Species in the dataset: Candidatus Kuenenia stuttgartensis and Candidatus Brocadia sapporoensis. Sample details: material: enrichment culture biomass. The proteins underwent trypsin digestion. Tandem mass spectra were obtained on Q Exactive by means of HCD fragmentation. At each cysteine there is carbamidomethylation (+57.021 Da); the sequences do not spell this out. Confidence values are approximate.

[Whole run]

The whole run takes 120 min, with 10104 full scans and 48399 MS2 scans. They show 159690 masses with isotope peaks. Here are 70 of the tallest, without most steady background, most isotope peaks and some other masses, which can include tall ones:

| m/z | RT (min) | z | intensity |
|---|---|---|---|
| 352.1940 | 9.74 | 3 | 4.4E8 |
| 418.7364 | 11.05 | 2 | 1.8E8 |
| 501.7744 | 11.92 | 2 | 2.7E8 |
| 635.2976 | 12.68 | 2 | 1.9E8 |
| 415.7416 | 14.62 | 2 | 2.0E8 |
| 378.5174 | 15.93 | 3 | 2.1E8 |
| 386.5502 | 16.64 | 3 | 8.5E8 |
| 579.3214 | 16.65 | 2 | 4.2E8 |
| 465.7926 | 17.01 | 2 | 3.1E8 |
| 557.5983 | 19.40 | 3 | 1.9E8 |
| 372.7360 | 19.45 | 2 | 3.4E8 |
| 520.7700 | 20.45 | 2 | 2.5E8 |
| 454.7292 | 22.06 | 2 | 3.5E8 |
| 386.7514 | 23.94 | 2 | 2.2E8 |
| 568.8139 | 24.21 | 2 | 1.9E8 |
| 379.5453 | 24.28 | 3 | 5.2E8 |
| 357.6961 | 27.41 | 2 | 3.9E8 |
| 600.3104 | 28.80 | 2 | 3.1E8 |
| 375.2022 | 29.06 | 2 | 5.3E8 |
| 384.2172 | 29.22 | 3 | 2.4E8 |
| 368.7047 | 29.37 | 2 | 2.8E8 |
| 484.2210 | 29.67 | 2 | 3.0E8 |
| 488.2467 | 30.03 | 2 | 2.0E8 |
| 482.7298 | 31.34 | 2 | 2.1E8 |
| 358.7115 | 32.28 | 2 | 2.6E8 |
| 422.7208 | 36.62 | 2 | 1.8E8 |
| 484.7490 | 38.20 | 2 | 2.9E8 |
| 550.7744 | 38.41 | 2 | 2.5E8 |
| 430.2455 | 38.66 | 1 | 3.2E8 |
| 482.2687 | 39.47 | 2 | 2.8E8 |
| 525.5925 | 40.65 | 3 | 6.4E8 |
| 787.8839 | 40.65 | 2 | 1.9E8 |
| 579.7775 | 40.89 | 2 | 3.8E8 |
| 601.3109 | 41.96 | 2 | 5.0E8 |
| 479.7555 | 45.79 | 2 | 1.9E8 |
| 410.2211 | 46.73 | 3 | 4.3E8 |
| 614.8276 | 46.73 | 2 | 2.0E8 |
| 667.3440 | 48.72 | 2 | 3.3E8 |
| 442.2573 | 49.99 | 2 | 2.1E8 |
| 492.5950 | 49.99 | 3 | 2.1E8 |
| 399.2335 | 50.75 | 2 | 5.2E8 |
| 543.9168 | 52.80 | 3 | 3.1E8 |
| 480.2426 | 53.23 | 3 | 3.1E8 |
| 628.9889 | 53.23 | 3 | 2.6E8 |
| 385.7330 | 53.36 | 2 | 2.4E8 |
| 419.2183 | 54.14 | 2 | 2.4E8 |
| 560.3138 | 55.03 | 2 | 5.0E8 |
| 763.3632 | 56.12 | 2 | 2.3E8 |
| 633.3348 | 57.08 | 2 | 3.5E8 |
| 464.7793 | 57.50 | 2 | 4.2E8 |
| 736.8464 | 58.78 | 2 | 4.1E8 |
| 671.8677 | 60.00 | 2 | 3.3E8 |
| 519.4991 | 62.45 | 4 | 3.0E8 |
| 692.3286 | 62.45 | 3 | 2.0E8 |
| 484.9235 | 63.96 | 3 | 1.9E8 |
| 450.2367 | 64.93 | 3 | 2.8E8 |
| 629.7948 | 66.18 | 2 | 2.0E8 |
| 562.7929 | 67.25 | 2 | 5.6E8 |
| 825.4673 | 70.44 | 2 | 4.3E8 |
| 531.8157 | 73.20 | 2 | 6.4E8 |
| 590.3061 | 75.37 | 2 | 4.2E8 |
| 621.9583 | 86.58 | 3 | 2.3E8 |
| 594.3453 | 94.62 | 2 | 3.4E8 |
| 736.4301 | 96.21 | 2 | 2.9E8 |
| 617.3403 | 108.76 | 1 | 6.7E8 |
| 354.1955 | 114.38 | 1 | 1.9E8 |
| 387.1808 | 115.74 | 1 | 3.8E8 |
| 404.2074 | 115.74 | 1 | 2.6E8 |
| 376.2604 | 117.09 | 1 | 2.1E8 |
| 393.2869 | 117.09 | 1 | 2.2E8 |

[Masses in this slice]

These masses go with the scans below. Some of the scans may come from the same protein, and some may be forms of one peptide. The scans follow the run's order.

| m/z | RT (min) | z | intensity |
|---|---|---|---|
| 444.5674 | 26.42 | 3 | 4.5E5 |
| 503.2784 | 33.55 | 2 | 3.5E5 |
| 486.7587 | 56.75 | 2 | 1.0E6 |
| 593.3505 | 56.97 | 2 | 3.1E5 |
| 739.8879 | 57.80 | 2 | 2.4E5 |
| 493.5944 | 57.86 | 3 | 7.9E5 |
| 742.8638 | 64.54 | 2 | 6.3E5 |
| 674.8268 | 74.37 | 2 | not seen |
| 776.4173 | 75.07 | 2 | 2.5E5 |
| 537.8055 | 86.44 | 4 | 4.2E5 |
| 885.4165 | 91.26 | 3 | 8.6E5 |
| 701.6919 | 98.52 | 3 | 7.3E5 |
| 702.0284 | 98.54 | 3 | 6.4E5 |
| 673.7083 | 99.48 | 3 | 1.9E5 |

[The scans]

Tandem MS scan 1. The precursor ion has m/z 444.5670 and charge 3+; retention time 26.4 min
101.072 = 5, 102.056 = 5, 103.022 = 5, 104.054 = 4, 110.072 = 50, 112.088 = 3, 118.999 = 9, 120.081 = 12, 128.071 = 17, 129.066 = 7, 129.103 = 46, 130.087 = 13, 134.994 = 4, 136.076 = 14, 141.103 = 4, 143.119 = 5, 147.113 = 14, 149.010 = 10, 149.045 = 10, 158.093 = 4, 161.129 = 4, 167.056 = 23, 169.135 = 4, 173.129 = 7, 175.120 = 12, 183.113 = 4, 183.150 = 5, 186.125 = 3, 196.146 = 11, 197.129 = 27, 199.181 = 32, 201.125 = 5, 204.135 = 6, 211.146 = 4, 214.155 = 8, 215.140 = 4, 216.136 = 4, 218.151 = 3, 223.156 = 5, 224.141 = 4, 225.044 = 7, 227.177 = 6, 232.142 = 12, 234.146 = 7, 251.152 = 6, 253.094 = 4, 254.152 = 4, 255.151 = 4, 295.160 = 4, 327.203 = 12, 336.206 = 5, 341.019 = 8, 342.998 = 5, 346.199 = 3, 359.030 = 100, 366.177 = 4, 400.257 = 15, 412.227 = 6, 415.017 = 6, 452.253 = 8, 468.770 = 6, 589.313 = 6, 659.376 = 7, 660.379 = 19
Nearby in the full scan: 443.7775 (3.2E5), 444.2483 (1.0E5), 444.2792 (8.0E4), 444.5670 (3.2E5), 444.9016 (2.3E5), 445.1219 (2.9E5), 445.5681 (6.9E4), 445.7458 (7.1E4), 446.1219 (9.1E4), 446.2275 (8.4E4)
Assignment: no peptide assigned

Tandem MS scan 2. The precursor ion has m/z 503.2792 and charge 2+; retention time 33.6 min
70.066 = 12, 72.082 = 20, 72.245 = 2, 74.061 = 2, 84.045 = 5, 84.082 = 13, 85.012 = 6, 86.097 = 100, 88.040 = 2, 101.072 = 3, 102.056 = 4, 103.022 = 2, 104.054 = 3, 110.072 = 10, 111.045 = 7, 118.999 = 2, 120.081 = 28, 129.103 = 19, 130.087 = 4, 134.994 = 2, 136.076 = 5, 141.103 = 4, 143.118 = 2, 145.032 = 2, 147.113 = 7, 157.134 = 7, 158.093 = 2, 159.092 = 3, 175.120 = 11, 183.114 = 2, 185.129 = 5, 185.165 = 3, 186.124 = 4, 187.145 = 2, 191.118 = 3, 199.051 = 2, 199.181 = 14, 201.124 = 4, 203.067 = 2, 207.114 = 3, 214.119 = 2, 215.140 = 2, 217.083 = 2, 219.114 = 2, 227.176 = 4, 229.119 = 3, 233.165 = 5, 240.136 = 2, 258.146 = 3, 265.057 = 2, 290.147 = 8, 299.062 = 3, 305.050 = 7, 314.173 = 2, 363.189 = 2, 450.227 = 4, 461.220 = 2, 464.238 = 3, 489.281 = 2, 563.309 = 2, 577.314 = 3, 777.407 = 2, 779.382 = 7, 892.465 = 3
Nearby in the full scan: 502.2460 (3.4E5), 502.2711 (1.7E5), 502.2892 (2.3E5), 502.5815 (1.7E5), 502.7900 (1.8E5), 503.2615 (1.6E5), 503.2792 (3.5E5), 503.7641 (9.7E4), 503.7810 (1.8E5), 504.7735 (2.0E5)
Assignment: ILSELSSEK
Match confidence: 0.99
From: Diadenylate cyclase (dacA, Q1PYF7, Kuenenia stuttgartiensis)
Fragment ions: 147.113 y1 | 363.189 y3 | 450.227 y4 | 563.309 y5 | 779.382 y7 | 892.465 y8 | 227.176 b2 | 129.103 y1-H2O | 130.087 y1-NH3 | 258.146 y2-H2O | 199.181 a2 | 84.045 immonium E-H2O | 84.082 immonium K-NH3 | 86.097 immonium L/I | 102.056 immonium E

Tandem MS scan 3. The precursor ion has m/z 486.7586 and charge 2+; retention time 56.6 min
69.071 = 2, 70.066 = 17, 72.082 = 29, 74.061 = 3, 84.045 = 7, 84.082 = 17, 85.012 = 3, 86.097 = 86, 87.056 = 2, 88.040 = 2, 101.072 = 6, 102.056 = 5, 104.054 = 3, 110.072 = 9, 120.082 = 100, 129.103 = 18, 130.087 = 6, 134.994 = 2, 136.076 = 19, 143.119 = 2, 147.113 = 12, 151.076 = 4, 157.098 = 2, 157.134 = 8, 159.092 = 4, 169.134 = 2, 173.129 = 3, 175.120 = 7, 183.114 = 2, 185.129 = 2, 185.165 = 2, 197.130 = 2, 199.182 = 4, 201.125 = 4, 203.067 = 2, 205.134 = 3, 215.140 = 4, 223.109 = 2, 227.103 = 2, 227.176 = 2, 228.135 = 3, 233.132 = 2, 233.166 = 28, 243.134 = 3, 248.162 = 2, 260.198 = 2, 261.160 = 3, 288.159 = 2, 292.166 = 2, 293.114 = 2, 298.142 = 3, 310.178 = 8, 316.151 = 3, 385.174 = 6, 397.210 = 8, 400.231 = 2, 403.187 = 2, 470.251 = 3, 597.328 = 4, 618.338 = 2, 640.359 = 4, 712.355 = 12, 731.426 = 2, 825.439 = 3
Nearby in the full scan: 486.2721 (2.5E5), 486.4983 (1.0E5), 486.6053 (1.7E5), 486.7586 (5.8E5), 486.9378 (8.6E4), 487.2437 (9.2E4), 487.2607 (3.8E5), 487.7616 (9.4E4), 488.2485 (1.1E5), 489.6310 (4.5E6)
Assignment: FLDSLSYK
Match confidence: 0.99
From: Beta-barrel porin 2 (KsCSTR_34360, Q1Q459, Kuenenia stuttgartiensis)
Fragment ions: 147.113 y1 | 310.178 y2 | 397.210 y3 | 597.328 y5 | 712.355 y6 | 825.439 y7 | 261.160 b2 | 129.103 y1-H2O | 130.087 y1-NH3 | 292.166 y2-H2O | 233.166 a2 | 173.129 internal SL-CO | 183.114 internal SL-H2O | 201.125 internal SL | 203.067 internal DS | 288.159 internal SLS | 298.142 internal LDS-H2O | 316.151 internal LDS | 403.187 internal DSLS | 84.082 immonium K-NH3 | 86.097 immonium L/I | 88.040 immonium D | 120.082 immonium F | 136.076 immonium Y

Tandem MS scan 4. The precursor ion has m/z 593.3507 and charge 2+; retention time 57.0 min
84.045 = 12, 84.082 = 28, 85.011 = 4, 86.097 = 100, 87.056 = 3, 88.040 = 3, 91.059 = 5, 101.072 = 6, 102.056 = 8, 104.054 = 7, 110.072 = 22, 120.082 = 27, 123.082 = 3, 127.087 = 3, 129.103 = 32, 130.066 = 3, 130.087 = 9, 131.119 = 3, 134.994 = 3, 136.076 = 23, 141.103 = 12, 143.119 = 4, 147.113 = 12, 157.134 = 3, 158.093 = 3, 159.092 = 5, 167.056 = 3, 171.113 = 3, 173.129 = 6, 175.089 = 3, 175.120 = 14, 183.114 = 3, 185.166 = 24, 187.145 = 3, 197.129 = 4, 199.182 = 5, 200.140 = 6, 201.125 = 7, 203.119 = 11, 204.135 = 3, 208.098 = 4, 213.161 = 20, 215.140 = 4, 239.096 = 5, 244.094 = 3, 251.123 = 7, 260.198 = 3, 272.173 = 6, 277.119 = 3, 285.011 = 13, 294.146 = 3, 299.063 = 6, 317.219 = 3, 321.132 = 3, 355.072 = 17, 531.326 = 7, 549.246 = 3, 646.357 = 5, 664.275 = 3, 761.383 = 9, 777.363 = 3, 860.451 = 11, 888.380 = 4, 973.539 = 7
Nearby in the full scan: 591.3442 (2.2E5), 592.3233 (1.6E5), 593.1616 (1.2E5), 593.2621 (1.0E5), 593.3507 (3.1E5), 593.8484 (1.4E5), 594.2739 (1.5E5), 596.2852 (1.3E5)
Assignment: VLIVDDSAVVR
Match confidence: 0.95
From: Protein-glutamate methylesterase/protein-glutamine glutaminase (cheB, Q1PXP9, Kuenenia stuttgartiensis)
Fragment ions: 175.120 y1 | 531.326 y5 | 646.357 y6 | 761.383 y7 | 860.451 y8 | 973.539 y9 | 213.161 b2 | 158.093 y1-NH3 | 185.166 a2 | 86.097 immonium L/I | 88.040 immonium D

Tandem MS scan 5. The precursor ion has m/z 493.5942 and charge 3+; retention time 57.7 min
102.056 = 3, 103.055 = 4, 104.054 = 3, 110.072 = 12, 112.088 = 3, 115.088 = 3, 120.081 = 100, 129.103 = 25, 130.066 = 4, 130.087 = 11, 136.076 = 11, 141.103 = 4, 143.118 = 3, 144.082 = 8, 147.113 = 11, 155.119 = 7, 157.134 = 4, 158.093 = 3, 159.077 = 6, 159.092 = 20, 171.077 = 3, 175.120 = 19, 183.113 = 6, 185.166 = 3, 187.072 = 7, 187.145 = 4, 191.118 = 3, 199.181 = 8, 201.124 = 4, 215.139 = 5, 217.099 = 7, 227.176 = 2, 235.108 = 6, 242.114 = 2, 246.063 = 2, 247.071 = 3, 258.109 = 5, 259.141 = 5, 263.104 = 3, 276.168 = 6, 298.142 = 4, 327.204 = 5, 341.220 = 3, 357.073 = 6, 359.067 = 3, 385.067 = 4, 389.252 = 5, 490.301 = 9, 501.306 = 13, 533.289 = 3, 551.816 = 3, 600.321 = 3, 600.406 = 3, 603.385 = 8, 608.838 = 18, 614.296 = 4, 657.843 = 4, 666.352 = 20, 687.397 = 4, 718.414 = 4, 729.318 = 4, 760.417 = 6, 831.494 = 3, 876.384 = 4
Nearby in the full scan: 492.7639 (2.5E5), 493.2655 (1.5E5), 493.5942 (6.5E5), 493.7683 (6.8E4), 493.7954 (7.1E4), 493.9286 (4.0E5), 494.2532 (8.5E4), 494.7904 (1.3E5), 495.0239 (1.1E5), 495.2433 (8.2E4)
Assignment: FDNDRLDLTITR
Match confidence: 0.99
From: Beta-barrel porin 2 (KsCSTR_34360, Q1Q459, Kuenenia stuttgartiensis)
Fragment ions: 175.120 y1 | 276.168 y2 | 389.252 y3 | 490.301 y4 | 603.385 y5 | 718.414 y6 | 831.494 y7 | 551.816 y9^2 | 608.838 y10^2 | 666.352 y11^2 | 263.104 b2 | 876.384 b7 | 158.093 y1-NH3 | 259.141 y2-NH3 | 600.321 y10-NH3^2 | 657.843 y11-NH3^2 | 235.108 a2 | 187.145 internal LT-CO | 215.139 internal LT | 112.088 immonium R-NH3 | 120.081 immonium F

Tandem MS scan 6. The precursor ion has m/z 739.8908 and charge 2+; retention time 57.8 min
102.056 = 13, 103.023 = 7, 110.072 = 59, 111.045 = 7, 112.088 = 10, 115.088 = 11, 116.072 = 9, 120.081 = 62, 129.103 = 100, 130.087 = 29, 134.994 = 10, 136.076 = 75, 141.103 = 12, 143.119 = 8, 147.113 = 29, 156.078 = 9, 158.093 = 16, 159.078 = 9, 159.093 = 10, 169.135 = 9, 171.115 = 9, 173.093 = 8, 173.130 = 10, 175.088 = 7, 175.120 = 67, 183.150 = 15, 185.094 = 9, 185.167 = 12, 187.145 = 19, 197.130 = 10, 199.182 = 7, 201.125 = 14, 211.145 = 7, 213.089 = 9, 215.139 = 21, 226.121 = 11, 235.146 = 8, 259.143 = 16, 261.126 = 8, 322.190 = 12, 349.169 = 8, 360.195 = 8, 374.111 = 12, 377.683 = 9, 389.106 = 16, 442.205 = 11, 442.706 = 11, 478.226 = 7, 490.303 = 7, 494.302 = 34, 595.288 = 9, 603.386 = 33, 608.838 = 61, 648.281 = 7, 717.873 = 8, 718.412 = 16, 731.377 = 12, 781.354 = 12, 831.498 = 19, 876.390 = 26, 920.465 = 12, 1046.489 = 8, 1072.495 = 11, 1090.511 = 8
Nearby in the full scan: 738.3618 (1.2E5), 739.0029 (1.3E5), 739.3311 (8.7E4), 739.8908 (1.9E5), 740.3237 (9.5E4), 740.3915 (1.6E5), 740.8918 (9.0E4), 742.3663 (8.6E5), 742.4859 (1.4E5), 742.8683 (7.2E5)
Same neutral mass as scan 5, in a different charge state and at about the same time. Recurring here: scan 5's b7, y1, y4, y5, y6, y7 and y10^2.
Assignment: FDNDRLDLTITR
Match confidence: 0.99
From: Beta-barrel porin 2 (KsCSTR_34360, Q1Q459, Kuenenia stuttgartiensis)
Fragment ions: 175.120 y1 | 490.303 y4 | 603.386 y5 | 718.412 y6 | 831.498 y7 | 494.302 y8^2 | 608.838 y10^2 | 648.281 b5 | 876.390 b7 | 1090.511 b9 | 158.093 y1-NH3 | 259.143 y2-NH3 | 731.377 p-NH3^2 | 112.088 immonium R-NH3 | 120.081 immonium F

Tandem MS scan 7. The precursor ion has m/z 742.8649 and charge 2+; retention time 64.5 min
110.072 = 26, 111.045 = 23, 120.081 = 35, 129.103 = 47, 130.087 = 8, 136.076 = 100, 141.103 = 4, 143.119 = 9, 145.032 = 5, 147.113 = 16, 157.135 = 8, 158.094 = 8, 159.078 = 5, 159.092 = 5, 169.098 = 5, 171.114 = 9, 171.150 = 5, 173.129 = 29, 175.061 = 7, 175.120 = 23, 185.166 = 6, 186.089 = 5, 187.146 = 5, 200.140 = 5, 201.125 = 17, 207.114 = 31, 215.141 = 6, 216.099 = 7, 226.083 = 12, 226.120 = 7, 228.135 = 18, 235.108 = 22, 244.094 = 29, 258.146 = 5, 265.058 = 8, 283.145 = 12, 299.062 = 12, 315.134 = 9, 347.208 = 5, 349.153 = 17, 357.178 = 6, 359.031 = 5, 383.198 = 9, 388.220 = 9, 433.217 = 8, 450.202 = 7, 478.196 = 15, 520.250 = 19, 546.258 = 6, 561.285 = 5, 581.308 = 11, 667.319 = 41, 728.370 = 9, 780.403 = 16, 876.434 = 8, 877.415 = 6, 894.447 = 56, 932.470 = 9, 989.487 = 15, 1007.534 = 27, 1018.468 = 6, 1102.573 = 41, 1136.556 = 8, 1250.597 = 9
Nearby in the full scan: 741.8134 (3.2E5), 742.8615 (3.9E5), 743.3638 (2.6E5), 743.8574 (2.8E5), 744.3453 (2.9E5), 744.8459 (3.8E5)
Assignment: YANEINIFSGSNR
Match confidence: 0.99
From: Beta-barrel porin 2 (KsCSTR_34360, Q1Q459, Kuenenia stuttgartiensis)
Fragment ions: 175.120 y1 | 433.217 y4 | 520.250 y5 | 667.319 y6 | 780.403 y7 | 894.447 y8 | 1007.534 y9 | 235.108 b2 | 349.153 b3 | 478.196 b4 | 158.094 y1-NH3 | 876.434 y8-H2O | 877.415 y8-NH3 | 207.114 a2 | 450.202 a4 | 186.089 internal AN | 200.140 internal IN-CO | 216.099 internal NE-CO | 226.083 internal NE-H2O | 228.135 internal IN | 244.094 internal NE | 315.134 internal ANE | 357.178 internal NEI | 120.081 immonium F | 136.076 immonium Y

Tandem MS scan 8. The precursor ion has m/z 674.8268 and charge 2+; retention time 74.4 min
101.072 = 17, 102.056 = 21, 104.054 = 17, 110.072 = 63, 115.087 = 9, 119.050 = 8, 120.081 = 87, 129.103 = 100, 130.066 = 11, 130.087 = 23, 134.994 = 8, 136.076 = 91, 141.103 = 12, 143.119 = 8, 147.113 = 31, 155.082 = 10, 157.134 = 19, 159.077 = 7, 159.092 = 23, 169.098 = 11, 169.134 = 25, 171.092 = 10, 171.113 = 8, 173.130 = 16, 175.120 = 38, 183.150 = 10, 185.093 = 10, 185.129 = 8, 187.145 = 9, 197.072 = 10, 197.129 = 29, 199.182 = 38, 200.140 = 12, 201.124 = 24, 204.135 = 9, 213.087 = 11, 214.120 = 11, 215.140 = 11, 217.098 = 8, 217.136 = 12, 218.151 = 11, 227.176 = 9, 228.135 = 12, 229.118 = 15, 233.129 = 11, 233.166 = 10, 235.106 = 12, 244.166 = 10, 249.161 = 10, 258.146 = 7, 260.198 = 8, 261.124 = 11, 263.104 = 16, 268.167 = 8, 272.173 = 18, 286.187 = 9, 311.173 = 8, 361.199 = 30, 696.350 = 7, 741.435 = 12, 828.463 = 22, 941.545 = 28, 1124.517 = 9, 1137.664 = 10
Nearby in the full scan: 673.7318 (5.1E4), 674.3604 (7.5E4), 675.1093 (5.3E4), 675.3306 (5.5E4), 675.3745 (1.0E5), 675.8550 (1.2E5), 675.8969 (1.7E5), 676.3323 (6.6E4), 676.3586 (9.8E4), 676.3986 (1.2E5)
Assignment: FDINYSYDIAK
Match confidence: 0.90
From: Beta-barrel porin 2 (KsCSTR_34360, Q1Q459, Kuenenia stuttgartiensis)
Fragment ions: 147.113 y1 | 218.151 y2 | 696.350 y6 | 263.104 b2 | 129.103 y1-H2O | 130.087 y1-NH3 | 200.140 y2-H2O | 201.124 y2-NH3 | 235.106 a2 | 120.081 immonium F | 136.076 immonium Y

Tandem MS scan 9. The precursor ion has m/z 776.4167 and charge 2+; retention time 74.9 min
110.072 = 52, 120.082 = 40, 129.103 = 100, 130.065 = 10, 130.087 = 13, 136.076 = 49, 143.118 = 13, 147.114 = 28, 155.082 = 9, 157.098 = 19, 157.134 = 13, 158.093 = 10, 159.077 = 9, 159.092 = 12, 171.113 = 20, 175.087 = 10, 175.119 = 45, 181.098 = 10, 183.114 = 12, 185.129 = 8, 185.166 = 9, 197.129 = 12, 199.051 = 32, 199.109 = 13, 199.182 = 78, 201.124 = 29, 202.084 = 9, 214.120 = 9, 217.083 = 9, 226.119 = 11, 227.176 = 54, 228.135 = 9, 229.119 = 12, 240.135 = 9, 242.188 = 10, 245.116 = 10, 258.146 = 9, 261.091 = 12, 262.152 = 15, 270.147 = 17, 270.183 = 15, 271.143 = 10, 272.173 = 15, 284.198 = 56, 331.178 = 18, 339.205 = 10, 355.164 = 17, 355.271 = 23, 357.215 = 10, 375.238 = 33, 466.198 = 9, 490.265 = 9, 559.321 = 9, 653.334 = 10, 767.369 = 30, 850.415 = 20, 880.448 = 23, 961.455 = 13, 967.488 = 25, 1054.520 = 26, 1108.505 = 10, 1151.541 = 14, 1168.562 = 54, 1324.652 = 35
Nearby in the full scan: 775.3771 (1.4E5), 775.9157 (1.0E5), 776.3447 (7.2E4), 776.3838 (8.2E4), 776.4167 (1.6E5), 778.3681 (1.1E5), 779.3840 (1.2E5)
Assignment: LLGVNSSLNYDISR isolated at M+1
Match confidence: 0.99
From: Beta-barrel porin 2 (KsCSTR_34360, Q1Q459, Kuenenia stuttgartiensis)
Fragment ions: 175.119 y1 | 262.152 y2 | 375.238 y3 | 490.265 y4 | 767.369 y6 | 880.448 y7 | 967.488 y8 | 1054.520 y9 | 1168.562 y10 | 1324.652 y12 | 227.176 b2 | 284.198 b3 | 158.093 y1-NH3 | 1151.541 y10-NH3 | 199.182 a2 | 129.103 internal GV-CO | 143.118 internal LG-CO | 157.098 internal GV | 171.113 internal LG | 183.114 internal SL-H2O | 201.124 internal SL | 202.084 internal NS | 214.120 internal VN | 228.135 internal LN | 229.119 internal DI | 270.183 internal LGV | 271.143 internal GVN | 136.076 immonium Y

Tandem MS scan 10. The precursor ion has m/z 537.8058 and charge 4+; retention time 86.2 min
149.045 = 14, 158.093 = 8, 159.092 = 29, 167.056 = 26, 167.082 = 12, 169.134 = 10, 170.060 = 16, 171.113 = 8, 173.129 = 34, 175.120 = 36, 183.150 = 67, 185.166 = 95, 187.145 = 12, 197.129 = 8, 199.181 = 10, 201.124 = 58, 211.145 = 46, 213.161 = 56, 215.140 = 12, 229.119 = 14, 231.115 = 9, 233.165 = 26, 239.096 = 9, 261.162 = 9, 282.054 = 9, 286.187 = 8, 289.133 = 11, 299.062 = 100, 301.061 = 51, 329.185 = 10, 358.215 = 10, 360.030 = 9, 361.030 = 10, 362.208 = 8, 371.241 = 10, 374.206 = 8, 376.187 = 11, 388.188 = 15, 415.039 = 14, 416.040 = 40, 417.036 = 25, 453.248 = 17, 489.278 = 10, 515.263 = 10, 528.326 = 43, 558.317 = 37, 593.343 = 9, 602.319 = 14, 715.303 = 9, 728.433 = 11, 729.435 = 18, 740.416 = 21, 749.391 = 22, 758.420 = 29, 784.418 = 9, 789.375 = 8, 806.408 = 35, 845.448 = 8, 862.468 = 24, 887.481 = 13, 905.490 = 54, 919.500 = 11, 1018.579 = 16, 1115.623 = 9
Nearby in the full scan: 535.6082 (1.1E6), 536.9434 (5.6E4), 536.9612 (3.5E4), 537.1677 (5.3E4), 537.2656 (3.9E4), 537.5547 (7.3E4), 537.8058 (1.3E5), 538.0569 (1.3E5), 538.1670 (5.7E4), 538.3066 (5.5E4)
Assignment: KISFTNDILPLFTEPQKR isolated at M+1
Match confidence: 0.99
From: Putative (Diheme) protein (KsCSTR_35950, Q1Q6M1, Kuenenia stuttgartiensis)
Fragment ions: 175.120 y1 | 528.326 y4 | 329.185 y5^2 | 758.420 y6 | 905.490 y7 | 453.248 y7^2 | 1018.579 y8 | 1115.623 y9 | 558.317 y9^2 | 806.408 b7 | 919.500 b8 | 158.093 y1-NH3 | 286.187 y2-NH3 | 740.416 y6-H2O | 887.481 y7-H2O | 789.375 b7-NH3 | 358.215 internal PLF | 362.208 internal LFT

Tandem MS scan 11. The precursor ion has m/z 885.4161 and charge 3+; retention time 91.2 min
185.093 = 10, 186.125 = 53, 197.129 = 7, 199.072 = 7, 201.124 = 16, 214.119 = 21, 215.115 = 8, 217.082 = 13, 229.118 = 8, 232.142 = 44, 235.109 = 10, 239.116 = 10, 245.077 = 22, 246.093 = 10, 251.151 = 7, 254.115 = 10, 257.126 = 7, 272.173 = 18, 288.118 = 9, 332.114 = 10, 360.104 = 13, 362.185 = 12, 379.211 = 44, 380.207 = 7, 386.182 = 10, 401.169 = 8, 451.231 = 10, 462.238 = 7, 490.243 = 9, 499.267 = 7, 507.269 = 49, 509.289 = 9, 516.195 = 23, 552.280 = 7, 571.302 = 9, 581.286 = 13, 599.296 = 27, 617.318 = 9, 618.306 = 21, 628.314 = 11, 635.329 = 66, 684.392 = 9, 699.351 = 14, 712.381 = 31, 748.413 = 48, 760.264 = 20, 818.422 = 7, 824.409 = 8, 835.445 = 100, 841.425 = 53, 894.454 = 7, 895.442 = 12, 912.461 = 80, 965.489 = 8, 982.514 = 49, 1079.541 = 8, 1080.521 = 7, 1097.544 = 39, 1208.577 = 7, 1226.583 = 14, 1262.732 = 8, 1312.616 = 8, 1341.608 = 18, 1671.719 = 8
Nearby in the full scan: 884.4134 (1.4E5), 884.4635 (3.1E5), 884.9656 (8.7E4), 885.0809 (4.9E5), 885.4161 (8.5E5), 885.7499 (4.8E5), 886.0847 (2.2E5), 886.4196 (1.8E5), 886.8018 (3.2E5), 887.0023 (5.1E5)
Assignment: NVFTHIEAPSSEDEDFSLQQFGR isolated at M+1
Match confidence: 0.99
From: Beta-barrel porin 2 (KsCSTR_34360, Q1Q459, Kuenenia stuttgartiensis)
Fragment ions: 232.142 y2 | 379.211 y3 | 507.269 y4 | 635.329 y5 | 748.413 y6 | 835.445 y7 | 982.514 y8 | 1097.544 y9 | 1226.583 y10 | 1341.608 y11 | 214.119 b2 | 462.238 b4 | 599.296 b5 | 712.381 b6 | 841.425 b7 | 912.461 b8 | 1312.616 b12 | 1671.719 b15 | 215.115 y2-NH3 | 362.185 y3-NH3 | 490.243 y4-NH3 | 618.306 y5-NH3 | 818.422 y7-NH3 | 965.489 y8-NH3 | 1080.521 y9-NH3 | 1208.577 y10-H2O | 581.286 b5-H2O | 894.454 b8-H2O | 895.442 b8-NH3 | 186.125 a2 | 571.302 a5 | 185.093 internal PS | 199.072 internal SE-H2O | 201.124 internal SL | 217.082 internal SE | 235.109 internal FS | 239.116 internal TH | 245.077 internal ED | 251.151 internal HI | 257.126 internal QQ | 360.104 internal DED | 386.182 internal FTH | 401.169 internal PSSE | 451.231 internal HIEA | 499.267 internal FTHI | 516.195 internal PSSED

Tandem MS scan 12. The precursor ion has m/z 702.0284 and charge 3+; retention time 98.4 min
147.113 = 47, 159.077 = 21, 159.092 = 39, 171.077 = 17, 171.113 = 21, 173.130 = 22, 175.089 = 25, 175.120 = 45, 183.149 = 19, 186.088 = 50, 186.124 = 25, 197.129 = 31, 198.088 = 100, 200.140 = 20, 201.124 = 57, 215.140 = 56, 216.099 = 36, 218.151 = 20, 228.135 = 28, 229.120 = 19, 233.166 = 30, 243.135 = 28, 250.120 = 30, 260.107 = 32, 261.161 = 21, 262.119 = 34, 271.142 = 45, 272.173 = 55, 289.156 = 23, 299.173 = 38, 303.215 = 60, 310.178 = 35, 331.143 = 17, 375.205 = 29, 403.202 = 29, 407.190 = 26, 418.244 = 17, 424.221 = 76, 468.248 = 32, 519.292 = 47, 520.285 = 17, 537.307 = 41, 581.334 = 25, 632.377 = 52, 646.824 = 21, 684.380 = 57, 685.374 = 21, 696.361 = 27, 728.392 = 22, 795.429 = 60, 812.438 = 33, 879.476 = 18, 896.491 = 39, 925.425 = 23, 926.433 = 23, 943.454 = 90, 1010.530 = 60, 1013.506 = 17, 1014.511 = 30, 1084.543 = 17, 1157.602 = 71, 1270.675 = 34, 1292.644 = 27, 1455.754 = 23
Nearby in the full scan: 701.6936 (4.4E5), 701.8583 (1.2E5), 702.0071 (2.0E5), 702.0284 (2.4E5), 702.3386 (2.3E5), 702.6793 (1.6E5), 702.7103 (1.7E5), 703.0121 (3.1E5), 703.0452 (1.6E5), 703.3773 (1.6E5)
Assignment: GTGMTSLGQLFNTYITDRK isolated at M+1
Match confidence: 0.99
From: DUF1559 domain-containing protein (KSMBR1_1565, A0A2C9CE69, Kuenenia stuttgartiensis)
Fragment ions: 147.113 y1 | 303.215 y2 | 418.244 y3 | 519.292 y4 | 632.377 y5 | 795.429 y6 | 896.491 y7 | 1010.530 y8 | 1157.602 y9 | 1270.675 y10 | 1455.754 y12 | 728.392 y12^2 | 159.077 b2 | 216.099 b3 | 1014.511 y18-H2O^2 | 198.088 b3-H2O | 299.173 internal LGQ | 375.205 internal LFN

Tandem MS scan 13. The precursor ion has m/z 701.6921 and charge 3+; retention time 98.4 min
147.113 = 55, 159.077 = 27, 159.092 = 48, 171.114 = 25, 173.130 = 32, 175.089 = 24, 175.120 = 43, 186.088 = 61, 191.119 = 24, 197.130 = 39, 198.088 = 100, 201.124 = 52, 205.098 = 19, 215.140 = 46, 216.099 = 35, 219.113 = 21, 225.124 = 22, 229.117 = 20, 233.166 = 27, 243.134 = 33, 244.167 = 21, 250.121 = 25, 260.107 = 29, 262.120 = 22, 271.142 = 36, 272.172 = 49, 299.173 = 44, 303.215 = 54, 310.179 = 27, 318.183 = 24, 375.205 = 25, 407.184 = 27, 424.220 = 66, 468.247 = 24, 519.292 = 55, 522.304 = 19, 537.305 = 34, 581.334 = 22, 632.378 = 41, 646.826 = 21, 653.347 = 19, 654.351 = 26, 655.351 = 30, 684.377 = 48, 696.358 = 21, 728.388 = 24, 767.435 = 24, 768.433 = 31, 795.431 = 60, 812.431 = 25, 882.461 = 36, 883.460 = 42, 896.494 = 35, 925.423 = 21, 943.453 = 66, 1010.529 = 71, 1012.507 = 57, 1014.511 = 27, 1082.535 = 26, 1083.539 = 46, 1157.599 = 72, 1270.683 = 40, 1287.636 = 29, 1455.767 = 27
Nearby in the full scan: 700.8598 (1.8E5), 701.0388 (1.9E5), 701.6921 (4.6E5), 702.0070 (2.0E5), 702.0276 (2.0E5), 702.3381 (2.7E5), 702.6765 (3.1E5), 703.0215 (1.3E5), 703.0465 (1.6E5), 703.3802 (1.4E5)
Assignment: GTGMTSLGQLFNTYITDRK
Match confidence: 0.99
From: DUF1559 domain-containing protein (KSMBR1_1565, A0A2C9CE69, Kuenenia stuttgartiensis)
Fragment ions: 147.113 y1 | 303.215 y2 | 519.292 y4 | 632.378 y5 | 795.431 y6 | 896.494 y7 | 1010.529 y8 | 1157.599 y9 | 1270.683 y10 | 1455.767 y12 | 728.388 y12^2 | 159.077 b2 | 216.099 b3 | 1014.511 y18-H2O^2 | 198.088 b3-H2O | 299.173 internal LGQ | 375.205 internal LFN

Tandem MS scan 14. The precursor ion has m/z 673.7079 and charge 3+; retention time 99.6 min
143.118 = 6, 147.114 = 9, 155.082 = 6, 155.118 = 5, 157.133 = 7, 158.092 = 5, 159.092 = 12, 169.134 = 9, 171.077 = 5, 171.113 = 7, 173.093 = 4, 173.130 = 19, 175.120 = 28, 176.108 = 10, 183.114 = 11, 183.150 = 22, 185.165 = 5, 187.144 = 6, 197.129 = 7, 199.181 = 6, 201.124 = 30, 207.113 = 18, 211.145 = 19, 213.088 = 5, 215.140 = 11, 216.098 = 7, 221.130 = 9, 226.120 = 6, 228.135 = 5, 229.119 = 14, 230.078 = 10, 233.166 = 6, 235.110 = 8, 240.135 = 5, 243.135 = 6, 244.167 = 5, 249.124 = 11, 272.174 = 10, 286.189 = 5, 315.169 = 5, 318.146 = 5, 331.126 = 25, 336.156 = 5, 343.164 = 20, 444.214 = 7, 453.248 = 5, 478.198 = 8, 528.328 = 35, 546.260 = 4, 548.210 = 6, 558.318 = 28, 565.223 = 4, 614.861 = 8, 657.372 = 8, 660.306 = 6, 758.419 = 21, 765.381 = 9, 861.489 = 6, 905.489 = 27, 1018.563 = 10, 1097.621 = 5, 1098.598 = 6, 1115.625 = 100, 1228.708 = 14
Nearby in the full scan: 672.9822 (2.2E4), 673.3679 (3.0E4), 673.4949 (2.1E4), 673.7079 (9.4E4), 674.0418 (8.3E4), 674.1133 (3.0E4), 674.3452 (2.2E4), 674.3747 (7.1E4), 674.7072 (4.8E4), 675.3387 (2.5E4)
Assignment: ISFTNDILPLFTEPQKR
Match confidence: 0.99
From: Putative (Diheme) protein (KsCSTR_35950, Q1Q6M1, Kuenenia stuttgartiensis)
Fragment ions: 175.120 y1 | 528.328 y4 | 657.372 y5 | 758.419 y6 | 905.489 y7 | 453.248 y7^2 | 1115.625 y9 | 558.318 y9^2 | 1228.708 y10 | 614.861 y10^2 | 201.124 b2 | 158.092 y1-NH3 | 286.189 y2-NH3 | 1097.621 y9-H2O | 1098.598 y9-NH3 | 183.114 b2-H2O | 546.260 b5-NH3 | 660.306 b6-H2O | 173.130 a2 | 183.150 internal LP-CO | 207.113 internal SF-CO | 211.145 internal LP | 216.098 internal TN | 221.130 internal FT-CO | 226.120 internal PQ | 229.119 internal DI | 230.078 internal ND | 235.110 internal SF | 249.124 internal FT | 318.146 internal SFT-H2O | 331.126 internal TND | 336.156 internal SFT | 343.164 internal NDI | 444.214 internal TNDI | 478.198 internal FTND

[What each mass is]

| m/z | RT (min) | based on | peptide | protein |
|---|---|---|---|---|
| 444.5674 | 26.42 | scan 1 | unknown | - |
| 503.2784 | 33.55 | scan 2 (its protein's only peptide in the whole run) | ILSELSSEK | dacA (rests on one peptide) |
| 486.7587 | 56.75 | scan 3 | FLDSLSYK | Beta-barrel porin 2 (Q1Q459) |
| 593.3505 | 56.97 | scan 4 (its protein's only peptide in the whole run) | VLIVDDSAVVR | cheB (rests on one peptide) |
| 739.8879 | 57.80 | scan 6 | FDNDRLDLTITR | Beta-barrel porin 2 (Q1Q459) |
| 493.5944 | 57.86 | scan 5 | FDNDRLDLTITR | Beta-barrel porin 2 (Q1Q459) |
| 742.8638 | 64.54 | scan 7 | YANEINIFSGSNR | Beta-barrel porin 2 (Q1Q459) |
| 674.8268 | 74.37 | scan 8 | FDINYSYDIAK | Beta-barrel porin 2 (Q1Q459) |
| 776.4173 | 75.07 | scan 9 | LLGVNSSLNYDISR isolated at M+1 | Beta-barrel porin 2 (Q1Q459) |
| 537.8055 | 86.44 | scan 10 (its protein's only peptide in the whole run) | KISFTNDILPLFTEPQKR isolated at M+1 | Putative (Diheme) protein (Q1Q6M1) (rests on one peptide) |
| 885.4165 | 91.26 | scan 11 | NVFTHIEAPSSEDEDFSLQQFGR isolated at M+1 | Beta-barrel porin 2 (Q1Q459) |
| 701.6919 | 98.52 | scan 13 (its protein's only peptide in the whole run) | GTGMTSLGQLFNTYITDRK | DUF1559 domain-containing protein (A0A2C9CE69) (rests on one peptide) |
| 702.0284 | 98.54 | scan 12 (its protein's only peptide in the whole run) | GTGMTSLGQLFNTYITDRK isolated at M+1 | DUF1559 domain-containing protein (A0A2C9CE69) (rests on one peptide) |
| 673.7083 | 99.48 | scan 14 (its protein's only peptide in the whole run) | ISFTNDILPLFTEPQKR | Putative (Diheme) protein (Q1Q6M1) (rests on one peptide) |

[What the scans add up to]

- Scans 3, 5, 6, 7, 8, 9 and 11: 6 peptides of Beta-barrel porin 2 (KsCSTR_34360, Q1Q459, Kuenenia stuttgartiensis). These scans cover residues 42-61, 154-176, 188-198, 206-218 and 370-383 of its 418 residues.
- Scans 10 and 14: 2 peptides of Putative (Diheme) protein (KsCSTR_35950, Q1Q6M1, Kuenenia stuttgartiensis). These scans cover residues 54-71 of its 328 residues.